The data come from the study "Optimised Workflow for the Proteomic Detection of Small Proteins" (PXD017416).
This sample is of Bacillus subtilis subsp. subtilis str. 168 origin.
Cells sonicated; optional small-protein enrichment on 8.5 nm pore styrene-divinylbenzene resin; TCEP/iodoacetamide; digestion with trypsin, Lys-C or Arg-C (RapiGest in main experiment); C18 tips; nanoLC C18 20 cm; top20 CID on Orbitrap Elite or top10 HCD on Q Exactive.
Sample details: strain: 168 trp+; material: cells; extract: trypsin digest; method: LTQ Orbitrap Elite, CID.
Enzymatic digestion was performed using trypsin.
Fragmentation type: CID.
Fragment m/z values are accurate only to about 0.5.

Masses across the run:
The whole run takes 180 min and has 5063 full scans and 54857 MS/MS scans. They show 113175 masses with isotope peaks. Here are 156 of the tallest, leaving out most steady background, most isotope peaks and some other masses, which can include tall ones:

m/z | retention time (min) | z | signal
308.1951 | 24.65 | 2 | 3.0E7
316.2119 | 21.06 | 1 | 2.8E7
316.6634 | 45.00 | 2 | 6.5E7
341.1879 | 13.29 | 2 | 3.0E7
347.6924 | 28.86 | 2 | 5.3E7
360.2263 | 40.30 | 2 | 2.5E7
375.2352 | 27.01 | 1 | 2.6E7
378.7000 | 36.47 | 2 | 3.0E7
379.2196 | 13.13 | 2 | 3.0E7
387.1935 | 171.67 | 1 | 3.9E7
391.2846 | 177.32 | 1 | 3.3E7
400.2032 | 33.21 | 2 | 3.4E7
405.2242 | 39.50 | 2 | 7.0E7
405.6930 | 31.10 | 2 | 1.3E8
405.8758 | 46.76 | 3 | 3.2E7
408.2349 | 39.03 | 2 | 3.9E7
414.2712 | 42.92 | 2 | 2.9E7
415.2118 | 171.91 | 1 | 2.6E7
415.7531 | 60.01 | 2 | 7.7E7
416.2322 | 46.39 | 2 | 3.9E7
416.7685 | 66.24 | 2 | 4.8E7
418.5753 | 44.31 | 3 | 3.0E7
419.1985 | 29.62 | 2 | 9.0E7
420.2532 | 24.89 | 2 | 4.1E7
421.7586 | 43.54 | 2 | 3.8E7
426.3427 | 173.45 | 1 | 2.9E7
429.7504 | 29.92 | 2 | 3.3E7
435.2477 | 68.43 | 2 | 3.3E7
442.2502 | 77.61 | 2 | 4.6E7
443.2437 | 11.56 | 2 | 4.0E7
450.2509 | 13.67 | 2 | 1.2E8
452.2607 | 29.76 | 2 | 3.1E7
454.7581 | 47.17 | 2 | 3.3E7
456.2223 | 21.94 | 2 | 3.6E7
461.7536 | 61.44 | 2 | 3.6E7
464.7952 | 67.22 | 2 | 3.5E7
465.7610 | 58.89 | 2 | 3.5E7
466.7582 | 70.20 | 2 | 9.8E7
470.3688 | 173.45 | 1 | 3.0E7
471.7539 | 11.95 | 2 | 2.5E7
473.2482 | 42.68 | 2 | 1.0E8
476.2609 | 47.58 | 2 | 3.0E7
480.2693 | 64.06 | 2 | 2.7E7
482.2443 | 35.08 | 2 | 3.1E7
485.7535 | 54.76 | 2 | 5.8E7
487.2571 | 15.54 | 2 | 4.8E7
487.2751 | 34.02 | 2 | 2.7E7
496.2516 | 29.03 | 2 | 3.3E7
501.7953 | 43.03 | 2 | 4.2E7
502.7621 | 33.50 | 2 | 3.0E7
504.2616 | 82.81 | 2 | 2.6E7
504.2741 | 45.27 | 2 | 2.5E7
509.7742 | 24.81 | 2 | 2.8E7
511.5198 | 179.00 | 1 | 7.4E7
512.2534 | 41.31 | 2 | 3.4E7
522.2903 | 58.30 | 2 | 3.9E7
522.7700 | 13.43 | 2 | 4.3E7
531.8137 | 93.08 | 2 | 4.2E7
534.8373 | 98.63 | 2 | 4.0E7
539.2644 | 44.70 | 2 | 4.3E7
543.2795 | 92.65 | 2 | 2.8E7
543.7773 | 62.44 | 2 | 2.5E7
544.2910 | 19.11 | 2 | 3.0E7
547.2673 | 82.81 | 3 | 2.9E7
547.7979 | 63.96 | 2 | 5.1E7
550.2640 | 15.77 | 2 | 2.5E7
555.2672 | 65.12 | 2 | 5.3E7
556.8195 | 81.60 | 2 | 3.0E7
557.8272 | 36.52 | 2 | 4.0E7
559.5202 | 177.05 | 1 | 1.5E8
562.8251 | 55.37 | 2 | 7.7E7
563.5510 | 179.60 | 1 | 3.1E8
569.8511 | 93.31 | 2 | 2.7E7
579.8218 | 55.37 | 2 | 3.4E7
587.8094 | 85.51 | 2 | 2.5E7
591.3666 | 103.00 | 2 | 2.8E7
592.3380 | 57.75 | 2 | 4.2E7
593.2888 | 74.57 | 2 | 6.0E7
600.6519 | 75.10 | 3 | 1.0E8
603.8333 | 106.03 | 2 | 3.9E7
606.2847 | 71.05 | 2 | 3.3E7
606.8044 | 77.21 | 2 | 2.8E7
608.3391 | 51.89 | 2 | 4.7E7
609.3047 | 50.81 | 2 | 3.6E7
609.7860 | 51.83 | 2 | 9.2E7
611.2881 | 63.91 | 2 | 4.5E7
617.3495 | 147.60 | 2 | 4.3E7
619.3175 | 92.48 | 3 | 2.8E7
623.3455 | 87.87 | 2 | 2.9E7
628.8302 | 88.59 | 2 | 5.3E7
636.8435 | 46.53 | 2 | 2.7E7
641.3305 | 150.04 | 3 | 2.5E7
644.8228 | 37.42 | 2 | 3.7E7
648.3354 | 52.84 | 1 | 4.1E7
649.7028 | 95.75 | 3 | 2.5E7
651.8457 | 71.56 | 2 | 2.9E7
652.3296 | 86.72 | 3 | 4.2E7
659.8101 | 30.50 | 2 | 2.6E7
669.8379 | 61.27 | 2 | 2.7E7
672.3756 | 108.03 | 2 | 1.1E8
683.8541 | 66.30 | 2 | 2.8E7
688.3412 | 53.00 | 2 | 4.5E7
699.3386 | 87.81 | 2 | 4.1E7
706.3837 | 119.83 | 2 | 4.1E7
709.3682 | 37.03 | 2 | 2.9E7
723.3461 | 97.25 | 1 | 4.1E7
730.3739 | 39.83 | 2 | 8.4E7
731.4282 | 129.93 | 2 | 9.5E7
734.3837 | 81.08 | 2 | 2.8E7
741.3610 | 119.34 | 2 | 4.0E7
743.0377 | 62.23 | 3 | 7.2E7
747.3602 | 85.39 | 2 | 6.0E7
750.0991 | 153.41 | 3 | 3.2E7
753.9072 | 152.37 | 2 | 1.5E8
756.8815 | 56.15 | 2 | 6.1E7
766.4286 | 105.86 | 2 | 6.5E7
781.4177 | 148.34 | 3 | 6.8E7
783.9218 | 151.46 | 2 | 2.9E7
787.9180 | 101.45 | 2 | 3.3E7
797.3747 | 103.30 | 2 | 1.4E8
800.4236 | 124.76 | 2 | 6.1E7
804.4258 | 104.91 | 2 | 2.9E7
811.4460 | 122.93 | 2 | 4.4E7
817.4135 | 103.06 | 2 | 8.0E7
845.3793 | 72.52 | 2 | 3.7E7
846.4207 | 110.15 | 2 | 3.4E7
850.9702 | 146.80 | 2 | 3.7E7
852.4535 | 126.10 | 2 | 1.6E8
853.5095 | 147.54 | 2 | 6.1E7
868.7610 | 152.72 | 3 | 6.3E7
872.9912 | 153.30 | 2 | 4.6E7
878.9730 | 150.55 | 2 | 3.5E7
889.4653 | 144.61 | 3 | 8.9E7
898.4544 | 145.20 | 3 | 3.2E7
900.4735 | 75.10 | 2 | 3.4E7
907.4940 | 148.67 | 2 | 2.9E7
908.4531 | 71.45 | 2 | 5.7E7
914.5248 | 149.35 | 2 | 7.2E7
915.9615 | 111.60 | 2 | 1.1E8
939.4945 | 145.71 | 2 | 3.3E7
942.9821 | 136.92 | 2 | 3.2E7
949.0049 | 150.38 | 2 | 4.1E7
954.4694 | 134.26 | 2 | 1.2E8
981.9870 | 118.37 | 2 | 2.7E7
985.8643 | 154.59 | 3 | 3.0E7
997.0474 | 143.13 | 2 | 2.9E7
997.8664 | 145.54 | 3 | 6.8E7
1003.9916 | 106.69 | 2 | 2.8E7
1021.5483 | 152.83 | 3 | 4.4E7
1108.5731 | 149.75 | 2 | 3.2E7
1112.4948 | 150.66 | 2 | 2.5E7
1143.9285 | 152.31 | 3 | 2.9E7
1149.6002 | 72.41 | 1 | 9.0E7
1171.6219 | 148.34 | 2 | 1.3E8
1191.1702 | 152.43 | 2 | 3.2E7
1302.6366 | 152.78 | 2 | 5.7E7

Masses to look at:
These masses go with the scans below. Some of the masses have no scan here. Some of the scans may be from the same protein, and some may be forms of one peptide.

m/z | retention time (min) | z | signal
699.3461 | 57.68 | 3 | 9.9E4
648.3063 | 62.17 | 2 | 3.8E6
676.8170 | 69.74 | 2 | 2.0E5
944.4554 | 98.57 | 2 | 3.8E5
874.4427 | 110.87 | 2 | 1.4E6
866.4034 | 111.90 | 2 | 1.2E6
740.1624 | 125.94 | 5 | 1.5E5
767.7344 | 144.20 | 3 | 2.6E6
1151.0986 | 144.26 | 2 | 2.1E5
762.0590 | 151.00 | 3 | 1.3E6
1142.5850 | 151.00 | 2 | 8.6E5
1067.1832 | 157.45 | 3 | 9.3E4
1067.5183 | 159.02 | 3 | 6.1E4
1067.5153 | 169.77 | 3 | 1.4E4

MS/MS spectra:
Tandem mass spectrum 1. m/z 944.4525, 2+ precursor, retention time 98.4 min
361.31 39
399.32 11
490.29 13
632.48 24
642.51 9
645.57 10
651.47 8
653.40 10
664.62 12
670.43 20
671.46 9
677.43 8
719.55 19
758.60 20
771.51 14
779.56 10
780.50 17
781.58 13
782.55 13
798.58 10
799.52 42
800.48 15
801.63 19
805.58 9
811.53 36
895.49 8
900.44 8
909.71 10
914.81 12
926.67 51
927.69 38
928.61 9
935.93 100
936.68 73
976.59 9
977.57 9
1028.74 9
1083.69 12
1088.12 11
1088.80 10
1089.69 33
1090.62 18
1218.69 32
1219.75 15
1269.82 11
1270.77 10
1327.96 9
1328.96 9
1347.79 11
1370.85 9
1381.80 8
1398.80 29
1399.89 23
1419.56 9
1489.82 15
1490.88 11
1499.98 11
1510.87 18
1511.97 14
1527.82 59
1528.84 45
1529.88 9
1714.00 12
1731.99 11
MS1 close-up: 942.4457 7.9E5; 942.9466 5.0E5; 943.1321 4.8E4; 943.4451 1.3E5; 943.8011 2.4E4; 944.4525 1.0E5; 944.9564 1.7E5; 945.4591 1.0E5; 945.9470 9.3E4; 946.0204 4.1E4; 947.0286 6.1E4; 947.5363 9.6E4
Fragment matches:
mz,ion
361.31,y2 +WR
490.29,y3 +E
805.58,y5 +WE
976.59,y7 +GN
1089.69,y8 +L
1218.69,y9 +E
1347.79,y10 +E
1489.82,y12 +AA
1731.99,y14 +LE
399.32,b3 +RLE
670.43,b6 +AAE
799.52,b7 +E
1083.69,b10 +LGN
1269.82,b11 +W
1398.80,b12 +E
1527.82,b13 +E
1714.00,b14 +W
653.40,b6-17
895.49,b8-17
1381.80,b12-17
1510.87,b13-17
642.51,a6
771.51,a7
935.93,precursor-18^2
671.46,b6 13C
800.48,b7 13C
1090.62,y8 13C
1219.75,y9 13C
1270.77,b11 13C
1399.89,b12 13C
1490.88,y12 13C
1511.97,b13-17 13C
1528.84,b13 13C
Proposed peptides: {"RLEAAEELGNWEEWR": "99%"}
From: Lactate utilization protein B (lutB, O07021)

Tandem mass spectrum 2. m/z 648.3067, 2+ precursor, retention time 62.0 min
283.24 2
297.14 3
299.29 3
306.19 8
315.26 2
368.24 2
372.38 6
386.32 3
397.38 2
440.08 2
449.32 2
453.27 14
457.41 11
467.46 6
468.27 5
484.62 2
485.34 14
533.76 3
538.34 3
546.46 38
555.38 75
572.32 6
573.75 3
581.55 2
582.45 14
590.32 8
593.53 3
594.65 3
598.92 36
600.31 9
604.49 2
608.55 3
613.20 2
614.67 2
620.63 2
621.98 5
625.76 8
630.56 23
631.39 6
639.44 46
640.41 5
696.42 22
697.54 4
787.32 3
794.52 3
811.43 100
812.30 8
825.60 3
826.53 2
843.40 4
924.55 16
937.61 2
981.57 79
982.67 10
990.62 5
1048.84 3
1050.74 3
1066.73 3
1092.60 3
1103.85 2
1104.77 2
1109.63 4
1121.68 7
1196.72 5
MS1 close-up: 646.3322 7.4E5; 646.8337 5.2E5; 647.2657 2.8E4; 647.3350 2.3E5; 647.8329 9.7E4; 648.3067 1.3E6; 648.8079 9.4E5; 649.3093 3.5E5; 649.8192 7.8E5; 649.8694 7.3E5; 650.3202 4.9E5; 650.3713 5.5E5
Fragment matches:
mz,ion
306.19,y2 +MR
453.27,y3 +F
582.45,y4 +E
696.42,y5 +N
811.43,y6 +D
924.55,y7 +I
981.57,y8 +G
1109.63,y9 +Q
555.38,y9^2
1196.72,y10 +S
598.92,y10^2
315.26,b3 +VSQ
372.38,b4 +G
485.34,b5 +I
600.31,b6 +D
843.40,b8 +NE
990.62,b9 +F
1121.68,b10 +M
1092.60,y9-17
546.46,y9-18^2
297.14,b3-18
467.46,b5-18
825.60,b8-18
457.41,a5
639.44,precursor-18^2
812.30,y6 13C
982.67,y8 13C
Proposed peptides: {"VSQGIDNEFMR": "99%"}
From: Lactate utilization protein B (lutB, O07021)

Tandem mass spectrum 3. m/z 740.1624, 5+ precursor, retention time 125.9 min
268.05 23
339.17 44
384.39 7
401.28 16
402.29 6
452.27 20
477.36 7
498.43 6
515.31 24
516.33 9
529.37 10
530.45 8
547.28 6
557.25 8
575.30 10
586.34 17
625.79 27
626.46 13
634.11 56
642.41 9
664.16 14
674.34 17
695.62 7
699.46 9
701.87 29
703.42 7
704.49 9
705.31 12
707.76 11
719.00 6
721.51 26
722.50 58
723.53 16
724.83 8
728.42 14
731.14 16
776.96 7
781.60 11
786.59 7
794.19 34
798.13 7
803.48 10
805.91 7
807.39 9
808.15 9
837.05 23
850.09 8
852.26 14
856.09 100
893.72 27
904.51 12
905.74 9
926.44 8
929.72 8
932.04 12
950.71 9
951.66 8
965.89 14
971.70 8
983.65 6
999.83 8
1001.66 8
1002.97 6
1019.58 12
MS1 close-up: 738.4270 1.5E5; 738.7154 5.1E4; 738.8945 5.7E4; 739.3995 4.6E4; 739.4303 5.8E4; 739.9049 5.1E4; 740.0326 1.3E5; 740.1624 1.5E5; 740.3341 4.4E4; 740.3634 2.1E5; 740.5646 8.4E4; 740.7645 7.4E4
Fragment matches:
mz,ion
634.11,y12^2
664.16,y18^3
701.87,y19^3 +L
794.19,y21^3 +YI
837.05,y22^3 +E
856.09,y23^3 +G
893.72,y24^3 +L
575.30,b5
674.34,b6 +V
803.48,b7 +E
904.51,b8 +T
1019.58,b9 +D
950.71,b25^3
557.25,b5-18
965.89,y26^3 or b17-18^2
Proposed peptides: {"EGC(+57.02)EVVETDLGEYILQIDDHDPPSHIVAPALHK": "80%"}
From: Lactate utilization protein B (lutB, O07021), if the peptide is right

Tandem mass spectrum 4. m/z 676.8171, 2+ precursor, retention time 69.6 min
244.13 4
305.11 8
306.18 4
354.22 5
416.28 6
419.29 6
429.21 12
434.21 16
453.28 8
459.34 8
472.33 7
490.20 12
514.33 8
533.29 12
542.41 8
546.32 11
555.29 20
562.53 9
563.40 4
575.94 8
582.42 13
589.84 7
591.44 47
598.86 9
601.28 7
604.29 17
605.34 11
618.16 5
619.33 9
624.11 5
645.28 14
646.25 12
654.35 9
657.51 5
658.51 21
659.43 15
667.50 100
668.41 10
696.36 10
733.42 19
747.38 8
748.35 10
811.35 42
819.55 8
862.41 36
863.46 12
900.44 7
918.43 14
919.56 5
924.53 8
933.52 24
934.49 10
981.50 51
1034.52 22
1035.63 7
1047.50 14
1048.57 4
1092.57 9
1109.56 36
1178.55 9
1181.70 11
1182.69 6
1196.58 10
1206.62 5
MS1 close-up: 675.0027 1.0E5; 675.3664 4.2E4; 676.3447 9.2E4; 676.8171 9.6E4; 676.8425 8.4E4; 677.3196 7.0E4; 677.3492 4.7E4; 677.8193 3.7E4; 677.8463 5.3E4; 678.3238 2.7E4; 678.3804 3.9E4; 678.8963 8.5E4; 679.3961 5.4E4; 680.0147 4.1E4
Relative to scan 2, this peptide measures about 57.02 Da heavier. Shared peaks include scan 2's y5, y6, y7, y8, y9, y9^2, y10 and y10^2. Shifted by that mass: scan 2's b4 to 429.21, b5 to 542.41, b6 to 657.51, b8 to 900.44, b9 to 1047.50.
Fragment matches:
mz,ion
306.18,y2 +MR
453.28,y3 +F
582.42,y4 +E
696.36,y5 +N
811.35,y6 +D
924.53,y7 +I
981.50,y8 +G
1109.56,y9 +Q
555.29,y9^2
1196.58,y10 +S
598.86,y10^2
244.13,b2 +(+57.02)-VS
429.21,b4 +QG
542.41,b5 +I
657.51,b6 +D
900.44,b8 +NE
1047.50,b9 +F
1178.55,b10 +M
354.22,b3-18
514.33,a5
667.50,precursor-18^2
1048.57,b9 13C
Proposed peptides: {"(+57.02)-VSQGIDNEFMR": "85%"}
From: Lactate utilization protein B (lutB, O07021)

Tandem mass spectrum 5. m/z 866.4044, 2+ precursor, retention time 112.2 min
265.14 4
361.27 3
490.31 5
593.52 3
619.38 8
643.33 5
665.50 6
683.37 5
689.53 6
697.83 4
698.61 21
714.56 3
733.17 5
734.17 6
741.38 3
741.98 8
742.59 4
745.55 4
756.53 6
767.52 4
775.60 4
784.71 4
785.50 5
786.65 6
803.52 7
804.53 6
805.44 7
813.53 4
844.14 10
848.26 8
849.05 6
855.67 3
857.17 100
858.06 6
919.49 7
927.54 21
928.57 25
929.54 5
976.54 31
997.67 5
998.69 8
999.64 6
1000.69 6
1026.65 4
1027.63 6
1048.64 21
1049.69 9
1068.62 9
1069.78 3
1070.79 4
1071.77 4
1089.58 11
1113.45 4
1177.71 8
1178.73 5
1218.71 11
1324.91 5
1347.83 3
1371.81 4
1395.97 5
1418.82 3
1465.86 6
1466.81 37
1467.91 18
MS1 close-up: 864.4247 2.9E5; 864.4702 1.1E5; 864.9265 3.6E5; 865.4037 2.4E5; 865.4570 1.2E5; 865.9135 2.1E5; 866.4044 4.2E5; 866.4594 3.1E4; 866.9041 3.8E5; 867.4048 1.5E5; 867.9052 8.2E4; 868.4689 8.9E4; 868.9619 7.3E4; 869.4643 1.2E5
Relative to scan 1, the neutral mass is about 156.10 Da lighter. Shared peaks include that scan's y2, y3, y5, y7, y8, y9 and y10. Moved by the same mass: scan 1's b7 to 643.33 (b6 here), b10 to 927.54 (b9 here), b13 to 1371.81 (b12 here).
Fragment matches:
mz,ion
361.27,y2 +WR
490.31,y3 +E
619.38,y4 +E
805.44,y5 +W
919.49,y6 +N
976.54,y7 +G
1089.58,y8 +L
1218.71,y9 +E
1347.83,y10 +E
1418.82,y11 +A
745.55,y12^2 +A
643.33,b6
756.53,b7 +L
813.53,b8 +G
927.54,b9 +N
1371.81,b12 +WEE
785.50,a8
857.17,precursor-18^2
Proposed peptides: {"LEAAEELGNWEEWR": "99%"}
From: Lactate utilization protein B (lutB, O07021)

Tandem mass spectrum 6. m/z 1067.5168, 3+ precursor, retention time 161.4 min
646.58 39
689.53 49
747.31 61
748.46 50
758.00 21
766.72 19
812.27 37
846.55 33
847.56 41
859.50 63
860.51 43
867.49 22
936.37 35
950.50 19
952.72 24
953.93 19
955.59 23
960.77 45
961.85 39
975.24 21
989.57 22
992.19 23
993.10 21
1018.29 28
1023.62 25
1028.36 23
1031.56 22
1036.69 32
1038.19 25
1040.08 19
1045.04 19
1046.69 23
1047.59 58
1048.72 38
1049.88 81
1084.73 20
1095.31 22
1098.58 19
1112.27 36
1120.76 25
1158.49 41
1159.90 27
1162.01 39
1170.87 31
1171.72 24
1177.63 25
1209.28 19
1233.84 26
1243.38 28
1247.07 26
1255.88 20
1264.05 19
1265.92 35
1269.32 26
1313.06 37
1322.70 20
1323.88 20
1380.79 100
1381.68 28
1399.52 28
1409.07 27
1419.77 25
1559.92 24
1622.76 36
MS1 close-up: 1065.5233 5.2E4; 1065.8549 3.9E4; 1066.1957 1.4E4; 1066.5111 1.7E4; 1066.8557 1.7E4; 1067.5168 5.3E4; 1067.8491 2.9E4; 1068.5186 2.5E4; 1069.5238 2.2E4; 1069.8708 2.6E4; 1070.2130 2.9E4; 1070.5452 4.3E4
Fragment matches:
mz,ion
847.56,y8
1047.59,y10 +SL
1233.84,y12 +SV
1313.06,y26^2
689.53,b6
859.50,b8 +GI
1177.63,b11 +TGC(+57.02)
1622.76,b15
812.27,b15^2
975.24,b19-18^2
960.77,y9 or b9
1120.76,y22^2 or b22^2
860.51,b8 13C
1048.72,y10 13C
Proposed peptides: {"FLEADIGITGC(+57.02)NFAIADTGSVSLVTNEGN(+0.98)GR as its M+1 isotope": "65%", "FLEADIGITGC(+57.02)NFAIADTGSVSLVTN(+0.98)EGNGR as its M+1 isotope": "20%"}
From: Lactate utilization protein B (lutB, O07021)

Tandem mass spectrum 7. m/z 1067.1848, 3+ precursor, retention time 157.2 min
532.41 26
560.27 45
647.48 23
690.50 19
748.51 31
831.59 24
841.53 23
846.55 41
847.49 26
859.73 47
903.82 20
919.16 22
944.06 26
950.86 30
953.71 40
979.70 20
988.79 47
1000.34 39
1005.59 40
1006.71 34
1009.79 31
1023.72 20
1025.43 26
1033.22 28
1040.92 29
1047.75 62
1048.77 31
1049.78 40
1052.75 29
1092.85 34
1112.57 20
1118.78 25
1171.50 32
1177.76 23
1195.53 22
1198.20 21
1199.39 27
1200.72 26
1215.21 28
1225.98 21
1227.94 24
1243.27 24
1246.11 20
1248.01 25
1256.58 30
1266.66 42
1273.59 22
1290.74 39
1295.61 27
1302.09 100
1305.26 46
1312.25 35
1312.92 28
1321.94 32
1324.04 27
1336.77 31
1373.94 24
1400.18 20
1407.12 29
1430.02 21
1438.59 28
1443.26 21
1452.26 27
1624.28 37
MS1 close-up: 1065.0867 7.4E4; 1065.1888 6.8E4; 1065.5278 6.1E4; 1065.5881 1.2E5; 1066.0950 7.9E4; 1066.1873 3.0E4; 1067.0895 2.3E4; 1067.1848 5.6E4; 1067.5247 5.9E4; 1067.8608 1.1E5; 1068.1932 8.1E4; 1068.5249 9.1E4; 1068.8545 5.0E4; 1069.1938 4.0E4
Fragment matches:
mz,ion
647.48,y6
748.51,y7 +T
1047.75,y10 +SLV
1290.74,y13 +GSV
1171.50,y23^2
1227.94,y24^2 +I
1256.58,y25^2 +G
1312.92,y26^2 +I
859.73,b8
1177.76,b11 +TGC(+57.02)
1373.94,y14-18
841.53,b8-18
831.59,a8
1048.77,y10 13C
Proposed peptides: {"FLEADIGITGC(+57.02)NFAIADTGSVSLVTNEGN(+0.98)GR": "50%", "FLEADIGITGC(+57.02)NFAIADTGSVSLVTN(+0.98)EGNGR": "25%"}
From: Lactate utilization protein B (lutB, O07021), if the peptide is right

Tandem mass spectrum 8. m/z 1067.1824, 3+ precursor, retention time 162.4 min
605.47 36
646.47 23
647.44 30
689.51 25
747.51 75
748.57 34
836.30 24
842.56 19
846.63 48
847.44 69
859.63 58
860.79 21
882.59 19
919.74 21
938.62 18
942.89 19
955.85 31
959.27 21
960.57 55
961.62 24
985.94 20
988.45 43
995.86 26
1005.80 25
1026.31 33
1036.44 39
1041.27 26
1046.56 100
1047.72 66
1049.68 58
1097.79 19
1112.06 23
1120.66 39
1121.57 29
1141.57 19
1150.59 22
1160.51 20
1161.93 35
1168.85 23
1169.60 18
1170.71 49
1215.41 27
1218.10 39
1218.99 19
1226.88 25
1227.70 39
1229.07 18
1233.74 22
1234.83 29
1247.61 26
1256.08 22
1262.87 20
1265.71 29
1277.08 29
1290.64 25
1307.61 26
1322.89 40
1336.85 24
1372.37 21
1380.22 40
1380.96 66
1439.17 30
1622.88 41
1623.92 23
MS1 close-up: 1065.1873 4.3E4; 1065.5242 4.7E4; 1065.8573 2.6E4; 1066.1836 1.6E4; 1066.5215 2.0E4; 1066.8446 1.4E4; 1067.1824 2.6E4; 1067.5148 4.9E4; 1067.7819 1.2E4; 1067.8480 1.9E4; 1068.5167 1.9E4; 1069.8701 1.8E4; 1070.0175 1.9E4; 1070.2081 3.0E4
Fragment matches:
mz,ion
647.44,y6
847.44,y8 +VT
1233.74,y12
1290.64,y13 +G
1227.70,y24^2
1256.08,y25^2 +G
689.51,b6
859.63,b8 +GI
1622.88,b15
955.85,b18^2 +ADT
1226.88,b24^2
960.57,y9 or b9
1120.66,y22^2 or b22^2
860.79,b8 13C
1623.92,b15 13C
Proposed peptides: {"FLEADIGITGC(+57.02)NFAIADTGSVSLVTNEGN(+0.98)GR": "60%", "FLEADIGITGC(+57.02)NFAIADTGSVSLVTN(+0.98)EGNGR": "15%", "FLEADIGITGC(+57.02)NFAIADTGSVSLVTNEGNGR as its M+1 isotope": "5%"}
From: Lactate utilization protein B (lutB, O07021), if the peptide is right

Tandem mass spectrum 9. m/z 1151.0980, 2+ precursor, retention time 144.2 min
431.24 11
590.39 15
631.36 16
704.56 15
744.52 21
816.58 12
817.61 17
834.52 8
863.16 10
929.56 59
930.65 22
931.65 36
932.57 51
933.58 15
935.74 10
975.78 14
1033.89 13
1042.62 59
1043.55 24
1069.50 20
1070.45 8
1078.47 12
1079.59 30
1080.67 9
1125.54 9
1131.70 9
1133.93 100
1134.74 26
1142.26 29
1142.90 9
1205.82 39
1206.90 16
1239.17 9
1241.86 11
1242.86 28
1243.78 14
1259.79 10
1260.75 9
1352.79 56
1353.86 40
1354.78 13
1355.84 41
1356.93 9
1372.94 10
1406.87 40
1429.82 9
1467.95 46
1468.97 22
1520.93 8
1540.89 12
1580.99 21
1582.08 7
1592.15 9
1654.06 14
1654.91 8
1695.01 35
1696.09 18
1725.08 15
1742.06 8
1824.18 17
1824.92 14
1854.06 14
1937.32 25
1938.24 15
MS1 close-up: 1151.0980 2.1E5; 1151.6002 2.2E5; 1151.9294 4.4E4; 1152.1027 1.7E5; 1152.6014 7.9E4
Fragment matches:
mz,ion
431.24,y4
631.36,y6 +AE
744.52,y7 +L
929.56,y9 +GQ
1042.62,y10 +L
1205.82,y11 +Y
1352.79,y12 +F
1467.95,y13 +D
1580.99,y14 +L
1695.01,y15 +N
1824.18,y16 +E
1937.32,y17 +L
834.52,b7
1259.79,b10 +DFY
1372.94,b11 +L
1429.82,b12 +G
1742.06,b15 +QLA
590.39,b5-17
704.56,b6-17
816.58,b7-18
817.61,b7-17
931.65,b8-18
932.57,b8-17
1079.59,b9-17
1241.86,b10-18
1242.86,b10-17
1355.84,b11-17
1540.89,b13-17
1654.06,b14-17
1725.08,b15-17
1854.06,b16-17
1142.26,precursor-18^2
930.65,y9 13C
933.58,b8-17 13C
1043.55,y10 13C
1080.67,b9-17 13C
1206.90,y11 13C
1243.78,b10-17 13C
1260.75,b10 13C
1353.86,y12 13C
1356.93,b11-17 13C
1468.97,y13 13C
1582.08,y14 13C
1654.91,b14-17 13C
1696.09,y15 13C
1938.24,y17 13C
Proposed peptides: {"QHVLENLDFYLGQLAENVAK": "99%"}
From: Lactate utilization protein B (lutB, O07021)

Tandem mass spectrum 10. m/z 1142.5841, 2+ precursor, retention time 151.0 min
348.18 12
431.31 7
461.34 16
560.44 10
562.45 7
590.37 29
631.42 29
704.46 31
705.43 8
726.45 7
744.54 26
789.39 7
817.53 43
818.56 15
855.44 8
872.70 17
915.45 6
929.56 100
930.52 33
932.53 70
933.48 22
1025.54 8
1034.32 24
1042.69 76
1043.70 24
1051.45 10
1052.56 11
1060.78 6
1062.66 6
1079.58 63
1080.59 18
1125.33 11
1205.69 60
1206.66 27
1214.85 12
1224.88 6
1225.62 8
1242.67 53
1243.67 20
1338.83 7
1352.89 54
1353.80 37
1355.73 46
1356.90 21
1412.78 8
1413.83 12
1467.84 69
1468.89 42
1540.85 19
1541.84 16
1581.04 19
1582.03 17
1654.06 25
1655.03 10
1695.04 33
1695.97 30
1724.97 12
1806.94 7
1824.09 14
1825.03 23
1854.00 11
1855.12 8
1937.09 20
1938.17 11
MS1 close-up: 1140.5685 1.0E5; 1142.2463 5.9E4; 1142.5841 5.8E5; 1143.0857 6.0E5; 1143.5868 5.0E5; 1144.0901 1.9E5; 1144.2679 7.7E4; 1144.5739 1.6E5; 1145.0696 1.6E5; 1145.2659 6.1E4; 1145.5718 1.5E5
Against scan 9, the neutral mass is about 17.03 Da lighter. The peaks in common include that scan's y10, y11, y12, y13, y14, y15, y16 and y17. Moved by the same mass: scan 9's b7 to 817.53, b10 to 1242.67, b11 to 1355.73, b12 to 1412.78, b15 to 1724.97.
Fragment matches:
mz,ion
431.31,y4
560.44,y5 +E
631.42,y6 +A
744.54,y7 +L
872.70,y8 +Q
929.56,y9 +G
1042.69,y10 +L
1205.69,y11 +Y
1352.89,y12 +F
1467.84,y13 +D
1581.04,y14 +L
1695.04,y15 +N
1824.09,y16 +E
1937.09,y17 +L
348.18,b3 +(-17.03)-QHV
461.34,b4 +L
590.37,b5 +E
704.46,b6 +N
817.53,b7 +L
932.53,b8 +D
1079.58,b9 +F
1242.67,b10 +Y
1355.73,b11 +L
1412.78,b12 +G
1540.85,b13 +Q
1654.06,b14 +L
1724.97,b15 +A
1854.00,b16 +E
1034.32,b18^2 +NV
726.45,y7-18
1806.94,y16-17
915.45,b8-17
1062.66,b9-17
1225.62,b10-17
1338.83,b11-17
1060.78,b19-18^2
562.45,a5
789.39,a7
705.43,b6 13C
818.56,b7 13C
930.52,y9 13C
933.48,b8 13C
1043.70,y10 13C
1080.59,b9 13C
1206.66,y11 13C
1243.67,b10 13C
1353.80,y12 13C
1356.90,b11 13C
1468.89,y13 13C
1541.84,b13 13C
1582.03,y14 13C
1655.03,b14 13C
1695.97,y15 13C
1855.12,b16 13C
1938.17,y17 13C
Proposed peptides: {"(-17.03)-QHVLENLDFYLGQLAENVAK": "99%"}
From: Lactate utilization protein B (lutB, O07021)

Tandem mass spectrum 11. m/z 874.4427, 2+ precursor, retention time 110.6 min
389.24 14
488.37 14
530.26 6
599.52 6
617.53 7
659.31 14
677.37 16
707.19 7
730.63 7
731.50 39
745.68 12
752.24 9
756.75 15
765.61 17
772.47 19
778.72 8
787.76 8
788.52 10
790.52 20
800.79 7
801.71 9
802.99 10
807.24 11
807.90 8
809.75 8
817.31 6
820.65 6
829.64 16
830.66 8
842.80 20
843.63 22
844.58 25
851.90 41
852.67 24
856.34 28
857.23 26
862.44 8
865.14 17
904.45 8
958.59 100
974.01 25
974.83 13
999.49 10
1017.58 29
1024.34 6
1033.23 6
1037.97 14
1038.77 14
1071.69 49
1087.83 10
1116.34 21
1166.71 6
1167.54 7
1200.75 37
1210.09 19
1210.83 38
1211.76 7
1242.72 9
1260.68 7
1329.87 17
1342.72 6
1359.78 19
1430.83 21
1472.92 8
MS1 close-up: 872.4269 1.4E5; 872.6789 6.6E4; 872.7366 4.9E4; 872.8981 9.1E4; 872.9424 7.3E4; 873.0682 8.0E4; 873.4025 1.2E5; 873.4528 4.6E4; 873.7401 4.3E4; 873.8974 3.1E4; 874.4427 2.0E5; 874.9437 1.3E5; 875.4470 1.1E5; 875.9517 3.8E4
Fragment matches:
mz,ion
389.24,y3 +LEK
488.37,y4 +V
617.53,y5 +E
731.50,y6 +N
844.58,y7 +L
958.59,y8 +N
1071.69,y9 +I
1200.75,y10 +E
1329.87,y11 +E
1430.83,y12 +T
765.61,y13^2 +V
677.37,b6
790.52,b7 +I
904.45,b8 +N
1017.58,b9 +L
1260.68,b11 +NE
1359.78,b12 +V
1472.92,b13 +L
599.52,y5-18
707.19,y12-18^2
530.26,b5-18
659.31,b6-18
772.47,b7-18
999.49,b9-18
1242.72,b11-18
1342.72,b12-17
Proposed peptides: {"SMVTEEINLNEVLEK": "99%"}
From: Lactate utilization protein B (lutB, O07021)

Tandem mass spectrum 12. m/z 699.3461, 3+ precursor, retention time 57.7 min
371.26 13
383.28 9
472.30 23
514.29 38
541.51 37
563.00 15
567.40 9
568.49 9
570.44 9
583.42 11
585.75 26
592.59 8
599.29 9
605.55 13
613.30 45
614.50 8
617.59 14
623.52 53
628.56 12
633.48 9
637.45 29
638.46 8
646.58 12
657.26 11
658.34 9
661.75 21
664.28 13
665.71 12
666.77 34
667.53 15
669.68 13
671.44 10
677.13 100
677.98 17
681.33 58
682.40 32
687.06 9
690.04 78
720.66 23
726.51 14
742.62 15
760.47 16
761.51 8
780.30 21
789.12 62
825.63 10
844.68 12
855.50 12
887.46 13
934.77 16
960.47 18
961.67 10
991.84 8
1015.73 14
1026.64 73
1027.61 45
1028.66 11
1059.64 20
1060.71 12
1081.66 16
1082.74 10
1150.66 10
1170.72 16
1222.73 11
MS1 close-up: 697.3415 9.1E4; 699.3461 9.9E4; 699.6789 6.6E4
Fragment matches:
mz,ion
383.28,y3 +HAR
514.29,y4 +M
613.30,y5 +V
726.51,y6 +L
855.50,y7 +E
1081.66,y9 +PE
541.51,y9^2
605.55,y10^2 +K
720.66,y12^2 +TE
789.12,y13^2 +H
934.77,y15^2 +YQ
623.52,y15^3
657.26,b5
887.46,b7 +TE
742.62,b12^2
677.13,b11-18^2
1082.74,y9 13C
Proposed peptides: {"LDYQHTEKPEELVMHAR": "99%"}
From: Lactate utilization protein B (lutB, O07021)

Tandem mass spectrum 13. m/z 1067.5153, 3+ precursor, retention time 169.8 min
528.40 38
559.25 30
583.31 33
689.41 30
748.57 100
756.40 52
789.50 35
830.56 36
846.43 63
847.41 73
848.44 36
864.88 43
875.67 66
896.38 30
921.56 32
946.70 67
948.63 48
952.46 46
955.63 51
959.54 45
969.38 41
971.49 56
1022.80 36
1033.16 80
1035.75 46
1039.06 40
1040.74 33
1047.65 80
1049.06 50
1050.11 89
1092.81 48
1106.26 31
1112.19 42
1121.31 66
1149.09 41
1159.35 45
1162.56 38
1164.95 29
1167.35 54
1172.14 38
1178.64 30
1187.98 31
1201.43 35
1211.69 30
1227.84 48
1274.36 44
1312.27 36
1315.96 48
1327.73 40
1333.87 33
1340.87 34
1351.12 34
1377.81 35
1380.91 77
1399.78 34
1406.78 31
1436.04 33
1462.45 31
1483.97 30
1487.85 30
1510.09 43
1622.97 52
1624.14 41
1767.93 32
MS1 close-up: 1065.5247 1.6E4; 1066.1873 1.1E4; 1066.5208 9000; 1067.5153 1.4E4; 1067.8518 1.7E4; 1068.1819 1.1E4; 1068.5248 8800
Fragment matches:
mz,ion
748.57,y7
1047.65,y10 +SLV
789.50,y16^2
1227.84,y24^2
689.41,b6
1622.97,b15
559.25,b5-17
847.41,y8 or b16^2
1624.14,b15 13C
Proposed peptides: {"FLEADIGITGC(+57.02)NFAIADTGSVSLVTNEGN(+0.98)GR as its M+1 isotope": "55%", "FLEADIGITGC(+57.02)NFAIADTGSVSLVTN(+0.98)EGNGR as its M+1 isotope": "10%"}
From: Lactate utilization protein B (lutB, O07021), if the peptide is right

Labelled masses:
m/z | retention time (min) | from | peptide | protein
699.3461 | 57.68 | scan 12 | LDYQHTEKPEELVMHAR | lutB
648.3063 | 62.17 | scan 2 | VSQGIDNEFMR | lutB
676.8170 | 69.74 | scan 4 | (+57.02)-VSQGIDNEFMR | lutB
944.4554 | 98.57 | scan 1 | RLEAAEELGNWEEWR | lutB
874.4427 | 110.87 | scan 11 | SMVTEEINLNEVLEK | lutB
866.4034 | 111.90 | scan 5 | LEAAEELGNWEEWR | lutB
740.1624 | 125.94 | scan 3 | EGC(+57.02)EVVETDLGEYILQIDDHDPPSHIVAPALHK (uncertain) | lutB, if the peptide is right
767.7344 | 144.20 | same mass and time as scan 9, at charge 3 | QHVLENLDFYLGQLAENVAK | lutB
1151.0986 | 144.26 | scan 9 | QHVLENLDFYLGQLAENVAK | lutB
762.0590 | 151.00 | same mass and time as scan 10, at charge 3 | (-17.03)-QHVLENLDFYLGQLAENVAK | lutB
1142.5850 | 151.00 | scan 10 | (-17.03)-QHVLENLDFYLGQLAENVAK | lutB
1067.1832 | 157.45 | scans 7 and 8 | FLEADIGITGC(+57.02)NFAIADTGSVSLVTNEGN(+0.98)GR (uncertain) | lutB, if the peptide is right
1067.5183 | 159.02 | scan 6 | FLEADIGITGC(+57.02)NFAIADTGSVSLVTNEGN(+0.98)GR as its M+1 isotope (uncertain) | lutB
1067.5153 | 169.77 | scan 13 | FLEADIGITGC(+57.02)NFAIADTGSVSLVTNEGN(+0.98)GR as its M+1 isotope (uncertain) | lutB, if the peptide is right

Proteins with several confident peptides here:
- Scans 1, 2, 4, 5, 6, 9, 10, 11 and 12: 7 peptides of Lactate utilization protein B (lutB, O07021). These scans cover residues 14-24, 38-52, 60-79, 114-128, 174-190 and 197-227 of its 479 residues. Scans 3, 7, 8 and 13 may belong here too.